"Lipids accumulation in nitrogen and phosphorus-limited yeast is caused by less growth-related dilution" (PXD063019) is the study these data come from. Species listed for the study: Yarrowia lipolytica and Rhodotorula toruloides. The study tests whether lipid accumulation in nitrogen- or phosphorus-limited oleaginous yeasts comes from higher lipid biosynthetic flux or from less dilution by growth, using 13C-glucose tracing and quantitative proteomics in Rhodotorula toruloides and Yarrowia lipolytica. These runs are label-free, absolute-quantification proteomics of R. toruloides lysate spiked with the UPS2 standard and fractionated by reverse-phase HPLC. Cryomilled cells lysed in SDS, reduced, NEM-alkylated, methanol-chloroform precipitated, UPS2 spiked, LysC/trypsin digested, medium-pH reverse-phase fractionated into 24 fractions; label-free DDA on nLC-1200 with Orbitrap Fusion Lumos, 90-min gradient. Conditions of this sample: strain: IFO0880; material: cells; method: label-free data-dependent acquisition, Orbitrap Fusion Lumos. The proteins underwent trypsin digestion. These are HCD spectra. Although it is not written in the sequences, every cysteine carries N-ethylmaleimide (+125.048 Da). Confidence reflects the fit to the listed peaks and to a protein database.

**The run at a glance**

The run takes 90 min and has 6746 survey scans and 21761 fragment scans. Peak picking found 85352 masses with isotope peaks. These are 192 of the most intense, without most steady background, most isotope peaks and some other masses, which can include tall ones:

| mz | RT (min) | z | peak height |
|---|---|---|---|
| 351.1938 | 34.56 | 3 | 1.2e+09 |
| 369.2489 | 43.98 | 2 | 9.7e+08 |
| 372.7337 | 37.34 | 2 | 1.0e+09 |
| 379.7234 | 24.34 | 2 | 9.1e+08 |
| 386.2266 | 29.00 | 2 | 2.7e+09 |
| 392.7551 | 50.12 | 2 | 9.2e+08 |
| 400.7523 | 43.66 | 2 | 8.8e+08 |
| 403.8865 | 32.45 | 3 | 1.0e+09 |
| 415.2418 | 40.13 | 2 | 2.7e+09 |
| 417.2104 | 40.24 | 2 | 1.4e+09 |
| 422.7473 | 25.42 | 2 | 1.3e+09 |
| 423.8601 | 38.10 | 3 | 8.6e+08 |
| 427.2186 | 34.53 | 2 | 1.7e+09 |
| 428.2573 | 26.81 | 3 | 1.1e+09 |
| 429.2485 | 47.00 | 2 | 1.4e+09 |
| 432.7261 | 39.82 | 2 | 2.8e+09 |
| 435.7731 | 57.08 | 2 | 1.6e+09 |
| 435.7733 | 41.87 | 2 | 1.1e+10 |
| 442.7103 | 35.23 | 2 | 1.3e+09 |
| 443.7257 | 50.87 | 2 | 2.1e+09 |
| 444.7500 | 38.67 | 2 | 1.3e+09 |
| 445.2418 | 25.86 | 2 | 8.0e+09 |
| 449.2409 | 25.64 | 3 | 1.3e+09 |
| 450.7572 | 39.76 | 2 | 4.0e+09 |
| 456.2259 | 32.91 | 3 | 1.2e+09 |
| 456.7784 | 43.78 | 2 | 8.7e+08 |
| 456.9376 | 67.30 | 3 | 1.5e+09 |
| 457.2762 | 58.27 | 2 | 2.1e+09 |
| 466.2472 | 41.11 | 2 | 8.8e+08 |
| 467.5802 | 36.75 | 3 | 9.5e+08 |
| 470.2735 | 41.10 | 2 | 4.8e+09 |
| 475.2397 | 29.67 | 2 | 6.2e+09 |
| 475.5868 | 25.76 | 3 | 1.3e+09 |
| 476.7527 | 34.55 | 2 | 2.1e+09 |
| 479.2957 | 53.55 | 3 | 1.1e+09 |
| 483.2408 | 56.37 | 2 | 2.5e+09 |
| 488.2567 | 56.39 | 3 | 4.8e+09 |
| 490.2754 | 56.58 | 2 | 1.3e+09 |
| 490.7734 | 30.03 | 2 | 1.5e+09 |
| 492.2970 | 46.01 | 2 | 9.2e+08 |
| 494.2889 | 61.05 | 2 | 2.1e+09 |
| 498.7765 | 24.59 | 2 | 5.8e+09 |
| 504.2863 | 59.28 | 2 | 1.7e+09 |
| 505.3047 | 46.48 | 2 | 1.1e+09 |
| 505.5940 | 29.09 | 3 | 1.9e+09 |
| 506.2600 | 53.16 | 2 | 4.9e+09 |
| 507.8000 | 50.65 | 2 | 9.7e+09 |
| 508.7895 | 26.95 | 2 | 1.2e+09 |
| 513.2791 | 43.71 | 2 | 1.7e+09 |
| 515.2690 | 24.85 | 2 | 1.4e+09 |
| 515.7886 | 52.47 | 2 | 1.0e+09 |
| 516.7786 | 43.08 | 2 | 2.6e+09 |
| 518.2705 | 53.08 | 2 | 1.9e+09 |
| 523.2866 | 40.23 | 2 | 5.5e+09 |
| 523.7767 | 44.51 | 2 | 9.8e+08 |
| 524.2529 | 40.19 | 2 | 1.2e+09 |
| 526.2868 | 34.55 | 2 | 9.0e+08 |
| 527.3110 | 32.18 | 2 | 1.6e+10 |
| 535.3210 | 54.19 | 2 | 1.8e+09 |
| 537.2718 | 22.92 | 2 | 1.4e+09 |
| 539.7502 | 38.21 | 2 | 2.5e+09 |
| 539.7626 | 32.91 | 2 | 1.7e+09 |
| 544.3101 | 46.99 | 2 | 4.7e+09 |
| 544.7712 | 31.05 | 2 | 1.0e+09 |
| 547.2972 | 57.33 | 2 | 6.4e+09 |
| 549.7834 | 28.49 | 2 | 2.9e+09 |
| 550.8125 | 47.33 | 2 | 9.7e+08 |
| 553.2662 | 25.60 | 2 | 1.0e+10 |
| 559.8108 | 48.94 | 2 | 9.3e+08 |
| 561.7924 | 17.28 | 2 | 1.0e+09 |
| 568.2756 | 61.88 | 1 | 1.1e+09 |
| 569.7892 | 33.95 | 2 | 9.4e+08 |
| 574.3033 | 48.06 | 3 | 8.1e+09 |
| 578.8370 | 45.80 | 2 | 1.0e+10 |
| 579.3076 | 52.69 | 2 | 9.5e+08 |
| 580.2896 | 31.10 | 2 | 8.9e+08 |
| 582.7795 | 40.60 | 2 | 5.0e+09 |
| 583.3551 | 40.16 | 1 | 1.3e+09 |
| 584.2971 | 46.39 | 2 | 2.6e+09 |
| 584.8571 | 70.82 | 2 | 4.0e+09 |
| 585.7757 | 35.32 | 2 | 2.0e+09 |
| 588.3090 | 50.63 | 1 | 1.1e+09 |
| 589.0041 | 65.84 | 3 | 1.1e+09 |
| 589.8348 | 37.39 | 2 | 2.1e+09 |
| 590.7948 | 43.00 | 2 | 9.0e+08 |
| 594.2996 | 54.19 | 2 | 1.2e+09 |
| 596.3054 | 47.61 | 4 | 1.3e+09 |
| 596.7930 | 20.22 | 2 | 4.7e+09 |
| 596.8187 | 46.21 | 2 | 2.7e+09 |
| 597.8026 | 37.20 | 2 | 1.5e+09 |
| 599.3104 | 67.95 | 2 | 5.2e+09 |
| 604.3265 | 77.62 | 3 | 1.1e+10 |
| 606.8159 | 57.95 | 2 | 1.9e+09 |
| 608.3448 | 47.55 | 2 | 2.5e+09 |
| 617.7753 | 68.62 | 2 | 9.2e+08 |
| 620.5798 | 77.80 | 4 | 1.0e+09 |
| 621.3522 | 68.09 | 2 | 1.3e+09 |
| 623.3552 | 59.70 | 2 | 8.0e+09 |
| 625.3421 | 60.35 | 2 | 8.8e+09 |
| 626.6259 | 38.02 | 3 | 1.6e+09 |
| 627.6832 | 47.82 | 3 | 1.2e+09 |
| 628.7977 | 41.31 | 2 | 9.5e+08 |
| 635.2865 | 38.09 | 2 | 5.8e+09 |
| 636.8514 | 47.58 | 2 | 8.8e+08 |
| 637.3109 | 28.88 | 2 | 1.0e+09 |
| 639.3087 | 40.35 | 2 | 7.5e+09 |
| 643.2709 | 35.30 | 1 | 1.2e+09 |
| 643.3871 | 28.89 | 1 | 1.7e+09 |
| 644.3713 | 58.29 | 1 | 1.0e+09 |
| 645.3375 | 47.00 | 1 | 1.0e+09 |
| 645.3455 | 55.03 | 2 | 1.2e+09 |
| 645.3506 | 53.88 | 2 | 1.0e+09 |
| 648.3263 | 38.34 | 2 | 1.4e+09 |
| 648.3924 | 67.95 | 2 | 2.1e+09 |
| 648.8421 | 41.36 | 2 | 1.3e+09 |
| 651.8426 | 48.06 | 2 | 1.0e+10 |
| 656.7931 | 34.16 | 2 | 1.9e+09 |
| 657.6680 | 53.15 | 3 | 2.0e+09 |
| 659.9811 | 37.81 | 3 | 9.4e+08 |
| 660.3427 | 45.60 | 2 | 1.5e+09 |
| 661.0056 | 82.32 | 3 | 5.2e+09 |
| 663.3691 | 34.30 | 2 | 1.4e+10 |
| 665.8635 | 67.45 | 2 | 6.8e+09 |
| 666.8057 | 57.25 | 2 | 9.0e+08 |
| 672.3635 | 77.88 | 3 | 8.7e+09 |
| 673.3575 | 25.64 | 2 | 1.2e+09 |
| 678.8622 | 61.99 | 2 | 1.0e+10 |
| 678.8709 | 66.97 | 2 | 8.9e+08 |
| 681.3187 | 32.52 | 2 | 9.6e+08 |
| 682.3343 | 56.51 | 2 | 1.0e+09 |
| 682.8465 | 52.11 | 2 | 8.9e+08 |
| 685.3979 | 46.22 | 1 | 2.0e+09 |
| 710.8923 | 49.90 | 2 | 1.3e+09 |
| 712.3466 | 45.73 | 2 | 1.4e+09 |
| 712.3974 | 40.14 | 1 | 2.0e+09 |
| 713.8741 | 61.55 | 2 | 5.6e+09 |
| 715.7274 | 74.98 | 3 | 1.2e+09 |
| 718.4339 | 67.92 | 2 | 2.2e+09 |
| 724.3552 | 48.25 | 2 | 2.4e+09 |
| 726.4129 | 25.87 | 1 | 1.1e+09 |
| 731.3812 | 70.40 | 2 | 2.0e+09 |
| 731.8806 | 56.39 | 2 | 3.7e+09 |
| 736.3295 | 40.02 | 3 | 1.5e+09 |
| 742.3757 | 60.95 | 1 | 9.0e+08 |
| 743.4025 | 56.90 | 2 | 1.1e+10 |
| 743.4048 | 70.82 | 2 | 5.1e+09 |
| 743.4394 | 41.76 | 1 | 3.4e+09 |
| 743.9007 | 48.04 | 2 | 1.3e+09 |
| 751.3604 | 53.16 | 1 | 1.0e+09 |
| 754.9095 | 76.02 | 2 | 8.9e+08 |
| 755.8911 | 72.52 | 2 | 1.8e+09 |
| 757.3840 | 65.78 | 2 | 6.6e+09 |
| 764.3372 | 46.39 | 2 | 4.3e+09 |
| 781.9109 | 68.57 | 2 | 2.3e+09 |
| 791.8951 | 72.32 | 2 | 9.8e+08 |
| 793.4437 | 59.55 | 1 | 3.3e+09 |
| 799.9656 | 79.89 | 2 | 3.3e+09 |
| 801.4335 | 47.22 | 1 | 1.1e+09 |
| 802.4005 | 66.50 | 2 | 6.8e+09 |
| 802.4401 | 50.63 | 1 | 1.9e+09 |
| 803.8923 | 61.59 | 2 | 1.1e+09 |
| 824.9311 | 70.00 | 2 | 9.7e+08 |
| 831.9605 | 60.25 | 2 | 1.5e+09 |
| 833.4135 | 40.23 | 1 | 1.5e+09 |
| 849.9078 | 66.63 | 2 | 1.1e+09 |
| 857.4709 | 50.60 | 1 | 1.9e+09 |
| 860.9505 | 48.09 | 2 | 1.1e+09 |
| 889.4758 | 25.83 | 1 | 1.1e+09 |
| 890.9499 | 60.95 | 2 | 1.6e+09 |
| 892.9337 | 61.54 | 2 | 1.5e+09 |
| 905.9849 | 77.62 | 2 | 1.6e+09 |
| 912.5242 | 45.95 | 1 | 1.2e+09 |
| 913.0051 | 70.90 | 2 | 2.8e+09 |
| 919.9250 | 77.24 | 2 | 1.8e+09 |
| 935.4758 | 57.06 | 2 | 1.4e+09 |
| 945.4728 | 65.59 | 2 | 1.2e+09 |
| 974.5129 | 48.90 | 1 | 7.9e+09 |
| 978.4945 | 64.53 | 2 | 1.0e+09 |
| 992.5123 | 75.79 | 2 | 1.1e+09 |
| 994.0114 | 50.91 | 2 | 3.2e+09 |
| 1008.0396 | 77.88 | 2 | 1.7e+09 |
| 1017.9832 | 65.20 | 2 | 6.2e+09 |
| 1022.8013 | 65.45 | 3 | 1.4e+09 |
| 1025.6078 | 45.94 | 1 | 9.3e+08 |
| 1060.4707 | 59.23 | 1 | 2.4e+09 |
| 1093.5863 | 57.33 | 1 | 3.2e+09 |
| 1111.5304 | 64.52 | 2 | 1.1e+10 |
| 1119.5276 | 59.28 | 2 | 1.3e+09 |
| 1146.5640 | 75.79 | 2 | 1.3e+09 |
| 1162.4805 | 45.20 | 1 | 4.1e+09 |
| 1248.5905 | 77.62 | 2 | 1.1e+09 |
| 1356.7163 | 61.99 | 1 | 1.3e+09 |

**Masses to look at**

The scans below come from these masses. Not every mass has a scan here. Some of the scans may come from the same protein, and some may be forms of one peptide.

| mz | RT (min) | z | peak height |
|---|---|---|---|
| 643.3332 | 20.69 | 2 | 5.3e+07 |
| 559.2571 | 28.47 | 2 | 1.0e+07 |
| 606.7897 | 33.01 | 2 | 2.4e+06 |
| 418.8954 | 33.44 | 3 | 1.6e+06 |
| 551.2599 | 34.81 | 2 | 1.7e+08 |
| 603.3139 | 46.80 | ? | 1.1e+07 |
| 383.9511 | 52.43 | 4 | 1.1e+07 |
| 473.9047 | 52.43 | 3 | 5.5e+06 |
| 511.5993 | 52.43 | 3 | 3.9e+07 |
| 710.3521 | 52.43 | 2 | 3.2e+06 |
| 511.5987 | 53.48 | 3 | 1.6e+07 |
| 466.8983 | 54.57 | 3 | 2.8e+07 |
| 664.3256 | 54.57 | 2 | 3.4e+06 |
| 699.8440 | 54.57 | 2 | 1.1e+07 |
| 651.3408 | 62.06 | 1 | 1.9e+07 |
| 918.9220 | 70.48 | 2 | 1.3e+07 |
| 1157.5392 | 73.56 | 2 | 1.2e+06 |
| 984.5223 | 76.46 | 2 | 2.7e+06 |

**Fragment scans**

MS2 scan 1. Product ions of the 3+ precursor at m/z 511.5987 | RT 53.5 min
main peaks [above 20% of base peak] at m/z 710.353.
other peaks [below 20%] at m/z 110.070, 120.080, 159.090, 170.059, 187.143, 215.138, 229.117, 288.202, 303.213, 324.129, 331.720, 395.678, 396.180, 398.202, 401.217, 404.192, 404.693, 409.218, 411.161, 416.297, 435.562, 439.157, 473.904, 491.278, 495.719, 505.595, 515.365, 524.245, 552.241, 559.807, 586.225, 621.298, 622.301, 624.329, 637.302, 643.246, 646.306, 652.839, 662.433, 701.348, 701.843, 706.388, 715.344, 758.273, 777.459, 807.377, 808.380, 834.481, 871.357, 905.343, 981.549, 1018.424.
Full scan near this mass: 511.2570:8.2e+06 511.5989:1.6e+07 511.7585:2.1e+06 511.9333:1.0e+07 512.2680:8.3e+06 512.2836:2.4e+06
Putative peptide: LDGEHFGDFVIRK - very strong
Fragment assignments: 710.35 y12²⁺, 652.84 y11²⁺, 701.84 y12-NH3²⁺, 701.35 y12-H2O²⁺, 834.48 y7, 559.81 y9²⁺, 416.30 y3, 981.55 y8, 662.43 y5, 505.60 precursor-H2O³⁺, 473.90 y12³⁺, 515.37 y4, 331.72 y5²⁺, 439.16 internal DGEH, 120.08 imm F, 871.36 b8, 1018.42 b9, 110.07 imm H, 491.28 y8²⁺, 229.12 b2, 777.46 y6, 624.33 y10²⁺, 303.21 y2, 435.56 y11³⁺, 524.25 a5, 552.24 b5, 324.13 internal GEH

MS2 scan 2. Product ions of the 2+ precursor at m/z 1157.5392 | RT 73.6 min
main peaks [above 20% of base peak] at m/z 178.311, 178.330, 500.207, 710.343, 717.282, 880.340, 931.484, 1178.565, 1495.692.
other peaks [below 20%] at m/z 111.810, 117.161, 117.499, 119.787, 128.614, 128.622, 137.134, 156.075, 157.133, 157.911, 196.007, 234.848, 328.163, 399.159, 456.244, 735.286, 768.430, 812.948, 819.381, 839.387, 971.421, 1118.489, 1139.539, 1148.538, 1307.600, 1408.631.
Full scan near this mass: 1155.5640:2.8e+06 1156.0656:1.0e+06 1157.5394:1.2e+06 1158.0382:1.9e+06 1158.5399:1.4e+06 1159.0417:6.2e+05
Putative peptide: ALGVDSFESTEPELEPITNEH - very strong
Fragment assignments: 1178.57 y10, 710.34 y6, 1495.69 y13, 500.21 y4, 1118.49 b11-H2O, 839.39 y7, 1408.63 y12, 1307.60 y11, 399.16 y3, 1148.54 precursor-H2O²⁺, 456.24 b5, 819.38 b8, 157.13 a2, 156.08 y1

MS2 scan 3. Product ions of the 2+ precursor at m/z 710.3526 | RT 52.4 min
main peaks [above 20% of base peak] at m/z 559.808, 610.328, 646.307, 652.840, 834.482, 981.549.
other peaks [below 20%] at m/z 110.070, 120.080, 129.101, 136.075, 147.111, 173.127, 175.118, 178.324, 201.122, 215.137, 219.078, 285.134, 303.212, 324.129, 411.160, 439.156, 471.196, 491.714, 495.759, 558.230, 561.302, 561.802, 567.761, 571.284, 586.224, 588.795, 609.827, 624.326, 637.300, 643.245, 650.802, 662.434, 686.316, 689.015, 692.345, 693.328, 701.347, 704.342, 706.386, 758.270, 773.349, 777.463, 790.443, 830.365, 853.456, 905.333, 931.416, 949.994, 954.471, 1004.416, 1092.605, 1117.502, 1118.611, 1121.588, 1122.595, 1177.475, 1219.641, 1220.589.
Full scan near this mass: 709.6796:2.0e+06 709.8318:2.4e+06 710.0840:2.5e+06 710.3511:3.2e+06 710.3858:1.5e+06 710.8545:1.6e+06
Against scan 1, this peptide measures about 113.08 Da lighter. Shared peaks include that scan's y2, y5, y6, y7, y8, y9²⁺, y10²⁺ and y11²⁺. Moved by the same mass: scan 1's b5 to 439.16 (b4 here), b8 to 758.27 (b7 here), b9 to 905.33 (b8 here).
Putative peptide: DGEHFGDFVIRK - very strong
Fragment assignments: 652.84 y11²⁺, 559.81 y9²⁺, 981.55 y8, 834.48 y7, 701.35 precursor-H2O²⁺, 439.16 b4, 110.07 imm H, 662.43 y5, 586.22 b5, 758.27 b7, 637.30 b11²⁺, 558.23 a5, 411.16 a4, 624.33 y10²⁺, 303.21 y2, 129.10 y1-H2O, 777.46 y6, 147.11 y1, 324.13 internal GEH, 1117.50 b10, 643.25 b6, 285.13 internal HF, 1118.61 y9, 471.20 internal GEHF, 905.33 b8, 1004.42 b9, 120.08 imm F

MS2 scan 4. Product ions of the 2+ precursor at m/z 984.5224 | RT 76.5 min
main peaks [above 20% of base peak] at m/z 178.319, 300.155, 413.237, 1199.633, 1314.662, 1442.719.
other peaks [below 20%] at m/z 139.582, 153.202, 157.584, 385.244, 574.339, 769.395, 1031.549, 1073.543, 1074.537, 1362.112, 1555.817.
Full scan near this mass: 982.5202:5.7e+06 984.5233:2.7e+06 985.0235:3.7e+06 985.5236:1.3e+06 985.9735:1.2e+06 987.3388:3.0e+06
Putative peptide: LDALLGADPASADALALQSR - strong
Fragment assignments: 1199.63 y12, 1442.72 y15, 1314.66 y13, 413.24 b4, 300.16 b3, 1555.82 y16, 574.34 y5, 385.24 a4, 1031.55 y10, 769.40 b8

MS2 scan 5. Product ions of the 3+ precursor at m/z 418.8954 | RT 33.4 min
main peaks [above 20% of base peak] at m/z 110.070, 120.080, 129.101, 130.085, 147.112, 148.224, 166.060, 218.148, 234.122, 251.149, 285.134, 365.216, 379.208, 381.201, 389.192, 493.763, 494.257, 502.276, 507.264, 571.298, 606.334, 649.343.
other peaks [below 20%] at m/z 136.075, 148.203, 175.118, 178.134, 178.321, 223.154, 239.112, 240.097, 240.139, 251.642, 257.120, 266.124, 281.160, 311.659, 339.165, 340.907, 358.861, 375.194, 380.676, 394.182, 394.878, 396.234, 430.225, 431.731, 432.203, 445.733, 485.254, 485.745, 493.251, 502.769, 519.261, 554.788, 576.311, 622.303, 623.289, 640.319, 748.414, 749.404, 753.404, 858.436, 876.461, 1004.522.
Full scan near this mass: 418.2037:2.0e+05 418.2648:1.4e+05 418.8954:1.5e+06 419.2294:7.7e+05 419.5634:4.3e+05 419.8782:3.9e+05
Putative peptide: LHQQVFHFAK - very strong
Fragment assignments: 110.07 imm H, 381.20 y9³⁺, 120.08 imm F, 251.15 b2, 502.28 y4, 365.22 y3, 494.26 y8-NH3²⁺, 649.34 y5, 571.30 y9²⁺, 129.10 y1-H2O, 285.13 internal FH, 507.26 b4, 147.11 y1, 130.09 y1-NH3, 606.33 b5, 218.15 y2, 379.21 b3, 445.73 b7²⁺, 432.20 internal FHF, 223.15 a2, 748.41 y6, 493.25 internal HQQV, 394.18 internal HQQ, 485.25 y4-NH3, 266.12 internal HQ, 753.40 b6, 251.64 y4²⁺, 519.26 b8²⁺, 502.77 y8²⁺, 430.23 y7-NH3²⁺, 554.79 b9²⁺, 876.46 y7, 1004.52 y8

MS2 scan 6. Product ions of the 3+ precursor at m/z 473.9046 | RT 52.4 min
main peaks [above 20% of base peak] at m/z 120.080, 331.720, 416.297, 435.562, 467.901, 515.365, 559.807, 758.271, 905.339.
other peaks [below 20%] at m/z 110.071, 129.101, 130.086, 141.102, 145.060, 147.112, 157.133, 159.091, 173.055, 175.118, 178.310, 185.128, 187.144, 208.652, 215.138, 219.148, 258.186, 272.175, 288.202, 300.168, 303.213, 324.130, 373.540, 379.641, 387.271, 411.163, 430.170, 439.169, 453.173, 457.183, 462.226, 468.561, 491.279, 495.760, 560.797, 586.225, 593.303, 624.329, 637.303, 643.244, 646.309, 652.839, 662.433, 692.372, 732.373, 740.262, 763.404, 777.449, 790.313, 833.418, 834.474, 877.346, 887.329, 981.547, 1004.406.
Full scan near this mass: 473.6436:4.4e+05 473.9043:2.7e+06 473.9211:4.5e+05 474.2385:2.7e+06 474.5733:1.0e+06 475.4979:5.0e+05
The same neutral mass as scan 3, in a different charge state and at about the same time. Shared peaks include scan 3's y1, y2, y5, y7, y8, y9²⁺, y10²⁺ and y11²⁺.
Putative peptide: DGEHFGDFVIRK - very strong
Fragment assignments: 416.30 y3, 758.27 b7, 905.34 b8, 515.37 y4, 120.08 imm F, 331.72 y5²⁺, 435.56 y11³⁺, 559.81 y9²⁺, 467.90 precursor-H2O³⁺, 491.28 y8²⁺, 110.07 imm H, 258.19 y4²⁺, 662.43 y5, 643.24 b6, 303.21 y2, 373.54 y9³⁺, 740.26 b7-H2O, 586.23 b5, 652.84 y11²⁺, 834.47 y7, 877.35 a8, 129.10 y1-H2O, 147.11 y1, 887.33 b8-H2O, 457.18 internal HFGD, 624.33 y10²⁺, 981.55 y8, 173.06 b2, 453.17 b8²⁺, 324.13 internal GEH, 130.09 y1-NH3, 637.30 b11²⁺, 379.64 b7²⁺, 145.06 a2, 1004.41 b9, 208.65 y3²⁺

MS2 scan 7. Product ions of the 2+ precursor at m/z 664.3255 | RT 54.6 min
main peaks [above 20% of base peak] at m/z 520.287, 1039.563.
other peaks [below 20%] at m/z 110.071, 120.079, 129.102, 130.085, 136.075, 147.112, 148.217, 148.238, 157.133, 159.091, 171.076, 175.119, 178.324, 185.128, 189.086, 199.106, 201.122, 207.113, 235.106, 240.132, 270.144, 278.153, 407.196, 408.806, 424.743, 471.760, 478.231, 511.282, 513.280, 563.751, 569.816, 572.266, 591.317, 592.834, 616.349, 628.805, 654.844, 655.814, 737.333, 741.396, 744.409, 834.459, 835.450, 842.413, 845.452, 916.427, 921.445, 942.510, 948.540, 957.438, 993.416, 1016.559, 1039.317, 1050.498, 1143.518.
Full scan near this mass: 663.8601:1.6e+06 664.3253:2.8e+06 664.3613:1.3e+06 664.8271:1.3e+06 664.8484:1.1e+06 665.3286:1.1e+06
Putative peptide: ALWDNHLAEMK - very strong
Fragment assignments: 572.27 y9²⁺, 1143.52 y9, 957.44 y8, 159.09 imm W, 157.13 a2, 1050.50 b9, 278.15 y2, 842.41 y7, 147.11 y1, 628.81 y10²⁺, 478.23 y4, 130.09 y1-NH3, 407.20 y3, 129.10 y1-H2O, 655.81 precursor-NH3²⁺, 110.07 imm H, 185.13 b2, 563.75 y9-NH3²⁺, 921.45 b8, 737.33 b6, 591.32 y5

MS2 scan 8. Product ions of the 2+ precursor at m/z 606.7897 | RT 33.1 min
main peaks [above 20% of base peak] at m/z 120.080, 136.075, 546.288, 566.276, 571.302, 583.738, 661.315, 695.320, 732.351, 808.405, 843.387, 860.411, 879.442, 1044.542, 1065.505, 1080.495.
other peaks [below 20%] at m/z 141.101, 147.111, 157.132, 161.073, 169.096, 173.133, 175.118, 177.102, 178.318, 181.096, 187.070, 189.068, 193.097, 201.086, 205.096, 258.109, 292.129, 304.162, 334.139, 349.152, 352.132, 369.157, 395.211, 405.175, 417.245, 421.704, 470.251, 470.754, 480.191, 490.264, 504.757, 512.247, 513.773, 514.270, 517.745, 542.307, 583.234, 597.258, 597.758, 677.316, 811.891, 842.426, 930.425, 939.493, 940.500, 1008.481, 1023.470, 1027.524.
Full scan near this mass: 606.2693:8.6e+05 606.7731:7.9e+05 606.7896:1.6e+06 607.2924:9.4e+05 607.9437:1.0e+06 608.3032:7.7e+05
Putative peptide: FGEALESTSGSK - very strong
Fragment assignments: 695.32 y7, 808.41 y8, 879.44 y9, 120.08 imm F, 1065.51 y11, 566.28 y6, 205.10 b2, 334.14 b3, 1008.48 y10, 405.18 b4, 258.11 internal GEA, 177.10 a2, 147.11 y1

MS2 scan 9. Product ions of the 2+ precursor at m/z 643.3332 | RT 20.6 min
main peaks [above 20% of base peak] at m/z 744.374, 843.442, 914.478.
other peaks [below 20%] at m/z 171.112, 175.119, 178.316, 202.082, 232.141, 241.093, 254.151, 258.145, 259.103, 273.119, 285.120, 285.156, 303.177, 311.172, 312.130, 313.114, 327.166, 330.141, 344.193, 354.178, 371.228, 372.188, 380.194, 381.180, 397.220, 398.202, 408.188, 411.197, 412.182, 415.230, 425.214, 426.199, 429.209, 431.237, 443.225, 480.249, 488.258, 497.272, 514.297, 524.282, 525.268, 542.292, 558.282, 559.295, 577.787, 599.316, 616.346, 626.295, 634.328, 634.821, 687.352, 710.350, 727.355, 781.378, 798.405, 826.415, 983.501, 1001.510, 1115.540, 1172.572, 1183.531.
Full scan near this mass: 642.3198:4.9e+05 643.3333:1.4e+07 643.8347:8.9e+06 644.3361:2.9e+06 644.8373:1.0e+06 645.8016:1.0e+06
Putative peptide: LGNSAVGQAGQAGR - moderate; else IGNSAVGQAGQAGR - very weak
Fragment assignments (top candidate): 744.37 y8, 843.44 y9, 914.48 y10, 559.30 y6, 488.26 y5, 1001.51 y11, 687.35 y7, 525.27 b6-NH3, 285.16 b3, 443.23 b5, 634.33 precursor-H2O²⁺, 426.20 b5-NH3, 542.29 b6, 634.82 precursor-NH3²⁺, 425.21 b5-H2O, 372.19 b4, 303.18 y3, 232.14 y2, 524.28 b6-H2O, 415.23 a5, 431.24 y4, 171.11 b2, 273.12 internal NSA, 202.08 internal NS, 330.14 internal GNSA, 354.18 b4-H2O, 514.30 a6, 826.42 y9-NH3, 1172.57 y13, 558.28 y12²⁺, 344.19 a4, 710.35 b8-NH3, 175.12 y1, 781.38 b9-NH3, 599.32 b7, 798.41 b9, 259.10 internal GNS, 241.09 internal GNS-H2O, 258.15 internal SAV, 577.79 y13-H2O²⁺

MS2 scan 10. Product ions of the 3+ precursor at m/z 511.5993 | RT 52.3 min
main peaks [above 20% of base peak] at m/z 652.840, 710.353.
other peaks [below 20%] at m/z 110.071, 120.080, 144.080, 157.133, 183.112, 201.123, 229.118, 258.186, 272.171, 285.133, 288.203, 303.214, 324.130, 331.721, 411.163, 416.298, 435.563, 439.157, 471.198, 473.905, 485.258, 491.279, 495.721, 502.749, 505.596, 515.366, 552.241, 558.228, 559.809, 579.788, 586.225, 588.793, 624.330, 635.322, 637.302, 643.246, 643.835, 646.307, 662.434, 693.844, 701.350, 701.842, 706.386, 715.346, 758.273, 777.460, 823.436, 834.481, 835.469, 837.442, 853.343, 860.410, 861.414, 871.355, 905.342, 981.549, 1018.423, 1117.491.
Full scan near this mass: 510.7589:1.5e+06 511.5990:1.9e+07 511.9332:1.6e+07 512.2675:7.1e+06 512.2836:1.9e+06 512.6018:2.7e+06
Same precursor as scan 1. Recurring here: that scan's y8, y8²⁺, y9²⁺, y10²⁺, y11²⁺, y11³⁺, y12²⁺ and y12³⁺.
Putative peptide: LDGEHFGDFVIRK - very strong
Fragment assignments: 710.35 y12²⁺, 652.84 y11²⁺, 559.81 y9²⁺, 505.60 precursor-H2O³⁺, 416.30 y3, 834.48 y7, 701.35 y12-H2O²⁺, 981.55 y8, 229.12 b2, 435.56 y11³⁺, 201.12 a2, 515.37 y4, 871.36 b8, 331.72 y5²⁺, 662.43 y5, 1018.42 b9, 120.08 imm F, 324.13 internal GEH, 701.84 y12-NH3²⁺, 473.91 y12³⁺, 439.16 internal DGEH, 643.84 y11-H2O²⁺, 491.28 y8²⁺, 624.33 y10²⁺, 110.07 imm H, 303.21 y2, 258.19 y4²⁺, 693.84 b12²⁺, 777.46 y6, 552.24 b5, 1117.49 b10, 471.20 internal GEHF, 853.34 b8-H2O, 285.13 internal HF

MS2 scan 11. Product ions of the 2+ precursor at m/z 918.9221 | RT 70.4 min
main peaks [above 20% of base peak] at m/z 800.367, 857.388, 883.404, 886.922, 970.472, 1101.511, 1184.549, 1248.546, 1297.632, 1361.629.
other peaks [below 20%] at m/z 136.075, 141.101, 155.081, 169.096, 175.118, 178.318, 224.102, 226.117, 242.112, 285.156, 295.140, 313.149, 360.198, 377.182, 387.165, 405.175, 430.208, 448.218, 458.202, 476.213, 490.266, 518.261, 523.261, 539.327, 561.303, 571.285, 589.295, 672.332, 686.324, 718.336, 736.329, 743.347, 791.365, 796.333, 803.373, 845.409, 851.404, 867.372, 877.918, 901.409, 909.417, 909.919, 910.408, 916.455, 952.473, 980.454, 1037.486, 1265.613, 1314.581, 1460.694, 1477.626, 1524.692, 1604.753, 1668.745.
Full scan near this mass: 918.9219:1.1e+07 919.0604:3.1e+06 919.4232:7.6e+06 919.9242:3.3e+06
Putative peptide: APGSYLM[Oxidation]MLGGGYYGQR - very strong
Fragment assignments: 857.39 y8, 1101.51 y10, 886.92 precursor-CH4SO²⁺, 970.47 y9, 883.40 y16²⁺, 1248.55 y11, 1184.55 y11-CH4SO, 1361.63 y12, 1297.63 y12-CH4SO, 800.37 y7, 360.20 y3, 909.92 precursor-H2O²⁺, 448.22 a5, 851.40 y16-CH4SO²⁺, 1668.75 y15, 980.45 b9, 313.15 b4, 1524.69 y13, 476.21 b5, 867.37 b8, 589.30 b6, 1604.75 y15-CH4SO, 523.26 y4, 743.35 y6, 1460.69 y13-CH4SO, 561.30 a6, 175.12 y1, 518.26 internal PGSYL, 141.10 a2, 736.33 b7, 458.20 b5-H2O, 242.11 internal PGS, 916.46 b9-CH4SO, 405.18 internal PGSY, 169.10 b2, 571.29 b6-H2O, 226.12 b3, 910.41 precursor-NH3²⁺, 295.14 b4-H2O, 803.37 b8-CH4SO, 686.32 y5, 672.33 b7-CH4SO, 285.16 a4, 1314.58 b13, 155.08 internal PG, 136.08 imm Y, 224.10 internal PGS-H2O

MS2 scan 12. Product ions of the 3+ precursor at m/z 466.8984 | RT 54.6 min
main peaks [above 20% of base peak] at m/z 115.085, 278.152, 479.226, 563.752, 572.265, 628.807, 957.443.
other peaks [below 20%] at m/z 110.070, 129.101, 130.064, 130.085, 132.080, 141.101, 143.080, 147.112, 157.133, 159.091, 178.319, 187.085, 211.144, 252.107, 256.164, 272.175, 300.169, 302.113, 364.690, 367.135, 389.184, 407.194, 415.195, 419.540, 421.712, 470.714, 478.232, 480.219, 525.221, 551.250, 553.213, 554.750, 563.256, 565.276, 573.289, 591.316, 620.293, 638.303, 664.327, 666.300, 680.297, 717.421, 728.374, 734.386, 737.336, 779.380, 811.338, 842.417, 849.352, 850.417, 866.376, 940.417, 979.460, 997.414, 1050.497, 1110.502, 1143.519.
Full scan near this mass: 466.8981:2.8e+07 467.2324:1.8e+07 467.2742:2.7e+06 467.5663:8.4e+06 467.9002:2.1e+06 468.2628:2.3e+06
Compared with scan 7, the neutral mass is about 71.04 Da heavier. The two peak together, so the shorter may have broken off the longer in the ion source. Recurring here: scan 7's y3, y4, y5, y7, y8, y9, y9²⁺ and y10²⁺. Moved by the same mass: scan 7's b2 to 256.16 (b3 here).
Putative peptide: AALWDNHLAEMK - very strong
Fragment assignments: 572.27 y9²⁺, 628.81 y10²⁺, 957.44 y8, 278.15 y2, 563.75 y9-NH3²⁺, 115.09 a2, 479.23 y8²⁺, 143.08 b2, 159.09 imm W, 664.33 y11²⁺, 147.11 y1, 129.10 y1-H2O, 478.23 y4, 591.32 y5, 272.18 internal LW-CO, 1143.52 y9, 419.54 y10³⁺, 421.71 y7²⁺, 842.42 y7, 130.09 y1-NH3, 300.17 internal LW, 728.37 y6, 620.29 y10-NH3²⁺, 389.18 y3-H2O, 302.11 internal WD, 407.19 y3, 256.16 b3, 563.26 y9-H2O²⁺, 367.14 internal DNH, 364.69 y6²⁺, 553.21 internal WDNH, 470.71 y8-NH3²⁺, 480.22 internal DNHL, 415.20 internal LWD, 110.07 imm H, 940.42 y8-NH3, 252.11 internal NH

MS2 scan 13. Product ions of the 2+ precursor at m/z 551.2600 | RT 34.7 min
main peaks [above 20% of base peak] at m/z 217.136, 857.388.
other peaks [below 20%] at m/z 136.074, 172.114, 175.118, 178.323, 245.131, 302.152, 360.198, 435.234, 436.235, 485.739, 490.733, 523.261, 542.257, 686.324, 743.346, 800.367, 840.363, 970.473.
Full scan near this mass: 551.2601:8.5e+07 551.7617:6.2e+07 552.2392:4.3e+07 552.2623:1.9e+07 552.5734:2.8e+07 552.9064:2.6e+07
Compared with scan 11, this peptide measures about 735.32 Da lighter. The peaks in common include scan 11's y1, y3, y4, y5, y6, y7, y8 and y9. Moved by the same mass: that scan's b9 to 245.13 (b2 here).
Putative peptide: MLGGGYYGQR - very strong
Fragment assignments: 857.39 y8, 217.14 a2, 970.47 y9, 245.13 b2, 800.37 y7, 523.26 y4, 743.35 y6, 360.20 y3, 686.32 y5, 485.74 y9²⁺, 302.15 b3, 175.12 y1, 840.36 y8-NH3, 136.07 imm Y, 542.26 precursor-H2O²⁺

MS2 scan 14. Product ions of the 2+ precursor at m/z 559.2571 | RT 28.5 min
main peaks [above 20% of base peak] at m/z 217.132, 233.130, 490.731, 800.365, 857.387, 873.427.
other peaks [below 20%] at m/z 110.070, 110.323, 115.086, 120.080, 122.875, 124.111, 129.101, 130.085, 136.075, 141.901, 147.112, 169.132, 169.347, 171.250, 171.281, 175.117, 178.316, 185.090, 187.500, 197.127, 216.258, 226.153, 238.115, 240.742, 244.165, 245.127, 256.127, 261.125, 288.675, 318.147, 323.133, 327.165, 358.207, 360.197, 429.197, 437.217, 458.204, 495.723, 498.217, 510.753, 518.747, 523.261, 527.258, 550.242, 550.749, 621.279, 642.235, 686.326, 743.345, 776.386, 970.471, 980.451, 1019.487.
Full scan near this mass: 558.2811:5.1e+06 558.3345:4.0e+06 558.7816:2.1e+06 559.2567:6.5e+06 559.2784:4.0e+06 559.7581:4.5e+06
Relative to scan 13, this peptide measures about 15.99 Da heavier. Recurring here: that scan's y1, y3, y4, y5, y6, y7, y8 and y9. Shifted by that mass: that scan's b2 to 261.13, b3 to 318.15.
Putative peptide: M[Oxidation]LGGGYYGQR - very strong
Fragment assignments: 857.39 y8, 233.13 a2, 800.37 y7, 527.26 precursor-CH4SO²⁺, 261.13 b2, 970.47 y9, 523.26 y4, 360.20 y3, 743.35 y6, 686.33 y5, 175.12 y1, 136.08 imm Y, 318.15 b3, 197.13 b2-CH4SO, 429.20 y8²⁺

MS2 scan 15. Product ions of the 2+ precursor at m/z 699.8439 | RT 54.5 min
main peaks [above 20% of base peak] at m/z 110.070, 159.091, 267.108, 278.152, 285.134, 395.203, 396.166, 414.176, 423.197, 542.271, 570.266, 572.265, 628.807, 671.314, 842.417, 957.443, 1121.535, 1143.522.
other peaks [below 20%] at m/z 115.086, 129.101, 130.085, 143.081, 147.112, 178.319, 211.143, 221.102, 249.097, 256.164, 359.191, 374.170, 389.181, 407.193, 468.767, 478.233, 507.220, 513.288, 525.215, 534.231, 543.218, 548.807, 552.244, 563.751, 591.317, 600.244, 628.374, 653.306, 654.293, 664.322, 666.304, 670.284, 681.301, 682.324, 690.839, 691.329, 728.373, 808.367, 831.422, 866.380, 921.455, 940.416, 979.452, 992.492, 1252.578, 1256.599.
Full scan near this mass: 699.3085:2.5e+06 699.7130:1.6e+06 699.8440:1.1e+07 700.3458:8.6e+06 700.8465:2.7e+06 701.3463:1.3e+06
The same neutral mass as scan 12, in a different charge state and at about the same time. The peaks in common include scan 12's y5, y6, y7, y8, y9, y9²⁺, y10²⁺ and y11²⁺.
Putative peptide: AALWDNHLAEMK - very strong
Fragment assignments: 671.31 b6, 1143.52 y9, 957.44 y8, 628.81 y10²⁺, 572.27 y9²⁺, 110.07 imm H, 278.15 y2, 1121.54 b10, 159.09 imm W, 842.42 y7, 478.23 y4, 256.16 b3, 147.11 y1, 691.33 precursor-NH3²⁺, 728.37 y6, 129.10 y1-H2O, 921.46 b8, 563.75 y9-NH3²⁺, 664.32 y11²⁺, 1256.60 y10, 992.49 b9, 143.08 b2, 690.84 precursor-H2O²⁺, 654.29 b6-NH3, 130.09 y1-NH3, 653.31 b6-H2O, 808.37 b7, 1252.58 b11, 407.19 y3, 115.09 a2, 591.32 y5, 389.18 y3-H2O, 940.42 y8-NH3

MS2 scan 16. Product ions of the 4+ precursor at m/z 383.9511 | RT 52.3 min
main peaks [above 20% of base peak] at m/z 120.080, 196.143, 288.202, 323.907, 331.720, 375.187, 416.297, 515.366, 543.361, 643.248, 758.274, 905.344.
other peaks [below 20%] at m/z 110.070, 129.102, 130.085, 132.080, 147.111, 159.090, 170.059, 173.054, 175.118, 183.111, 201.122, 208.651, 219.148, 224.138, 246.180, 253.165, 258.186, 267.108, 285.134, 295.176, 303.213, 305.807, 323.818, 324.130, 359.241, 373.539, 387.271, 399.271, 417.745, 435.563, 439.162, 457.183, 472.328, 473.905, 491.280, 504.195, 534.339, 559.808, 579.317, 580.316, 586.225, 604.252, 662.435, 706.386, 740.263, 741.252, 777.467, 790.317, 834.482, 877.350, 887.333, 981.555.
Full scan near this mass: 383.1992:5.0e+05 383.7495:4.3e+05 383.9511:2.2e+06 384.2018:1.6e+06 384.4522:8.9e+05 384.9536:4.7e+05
The same neutral mass as scan 10, at another charge and at about the same time. Shared peaks include that scan's y5²⁺, y6, y7, y8, y8²⁺, y9²⁺, y11³⁺ and y12³⁺.
Putative peptide: LDGEHFGDFVIRK - very strong
Fragment assignments: 416.30 y3, 120.08 imm F, 515.37 y4, 331.72 y5²⁺, 110.07 imm H, 473.91 y12³⁺, 559.81 y9²⁺, 834.48 y7, 303.21 y2, 258.19 y4²⁺, 457.18 internal HFGD, 662.44 y5, 435.56 y11³⁺, 981.56 y8, 324.13 internal GEH, 491.28 y8²⁺, 373.54 y9³⁺, 147.11 y1, 399.27 y3-NH3, 201.12 a2, 208.65 y3²⁺, 130.09 y1-NH3, 285.13 internal HF, 417.75 y7²⁺, 267.11 internal EH, 129.10 y1-H2O, 173.05 internal DG, 777.47 y6

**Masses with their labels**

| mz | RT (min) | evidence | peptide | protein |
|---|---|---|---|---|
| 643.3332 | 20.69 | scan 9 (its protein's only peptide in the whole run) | LGNSAVGQAGQAGR (I or L uncertain) | Uncharacterized protein (A0A0K3CFU9) (rests on one peptide) |
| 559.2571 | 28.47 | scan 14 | M[Oxidation]LGGGYYGQR | assimilatory sulfite reductase (NADPH) (A0A0K3C730) |
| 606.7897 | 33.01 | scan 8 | FGEALESTSGSK | assimilatory sulfite reductase (NADPH) (A0A0K3C730) |
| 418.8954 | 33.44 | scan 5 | LHQQVFHFAK | assimilatory sulfite reductase (NADPH) (A0A0K3C730) |
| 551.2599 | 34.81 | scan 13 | MLGGGYYGQR | assimilatory sulfite reductase (NADPH) (A0A0K3C730) |
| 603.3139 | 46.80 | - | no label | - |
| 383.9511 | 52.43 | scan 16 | LDGEHFGDFVIRK | assimilatory sulfite reductase (NADPH) (A0A0K3C730) |
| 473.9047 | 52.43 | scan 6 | DGEHFGDFVIRK | assimilatory sulfite reductase (NADPH) (A0A0K3C730) |
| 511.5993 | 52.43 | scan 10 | LDGEHFGDFVIRK | assimilatory sulfite reductase (NADPH) (A0A0K3C730) |
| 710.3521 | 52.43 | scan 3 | DGEHFGDFVIRK | assimilatory sulfite reductase (NADPH) (A0A0K3C730) |
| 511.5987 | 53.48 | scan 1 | LDGEHFGDFVIRK | assimilatory sulfite reductase (NADPH) (A0A0K3C730) |
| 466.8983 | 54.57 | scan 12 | AALWDNHLAEMK | Proteophosphoglycan ppg4 (A0A0K3CG42) |
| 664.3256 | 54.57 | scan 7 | ALWDNHLAEMK | Proteophosphoglycan ppg4 (A0A0K3CG42) |
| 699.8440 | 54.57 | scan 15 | AALWDNHLAEMK | Proteophosphoglycan ppg4 (A0A0K3CG42) |
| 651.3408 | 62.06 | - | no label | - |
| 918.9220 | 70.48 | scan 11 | APGSYLM[Oxidation]MLGGGYYGQR | assimilatory sulfite reductase (NADPH) (A0A0K3C730) |
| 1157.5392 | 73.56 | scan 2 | ALGVDSFESTEPELEPITNEH | assimilatory sulfite reductase (NADPH) (A0A0K3C730) |
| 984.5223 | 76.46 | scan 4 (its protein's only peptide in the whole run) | LDALLGADPASADALALQSR | FGENESH: predicted gene_15.147 protein (A0A0K3CRA3) (rests on one peptide) |

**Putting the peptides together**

- Scans 1, 2, 3, 5, 6, 8, 10, 11, 13, 14 and 16: 7 peptides of assimilatory sulfite reductase (NADPH) (FGENESH: predicted gene_1.333, A0A0K3C730). These scans cover residues 808-819, 995-1015, 1160-1169, 1496-1512 and 1542-1554 of its 1573 residues.
- Scans 7, 12 and 15: 2 peptides of Proteophosphoglycan ppg4 (FGENESH: predicted gene_3.478, A0A0K3CG42). These scans cover residues 1194-1205 of its 1806 residues.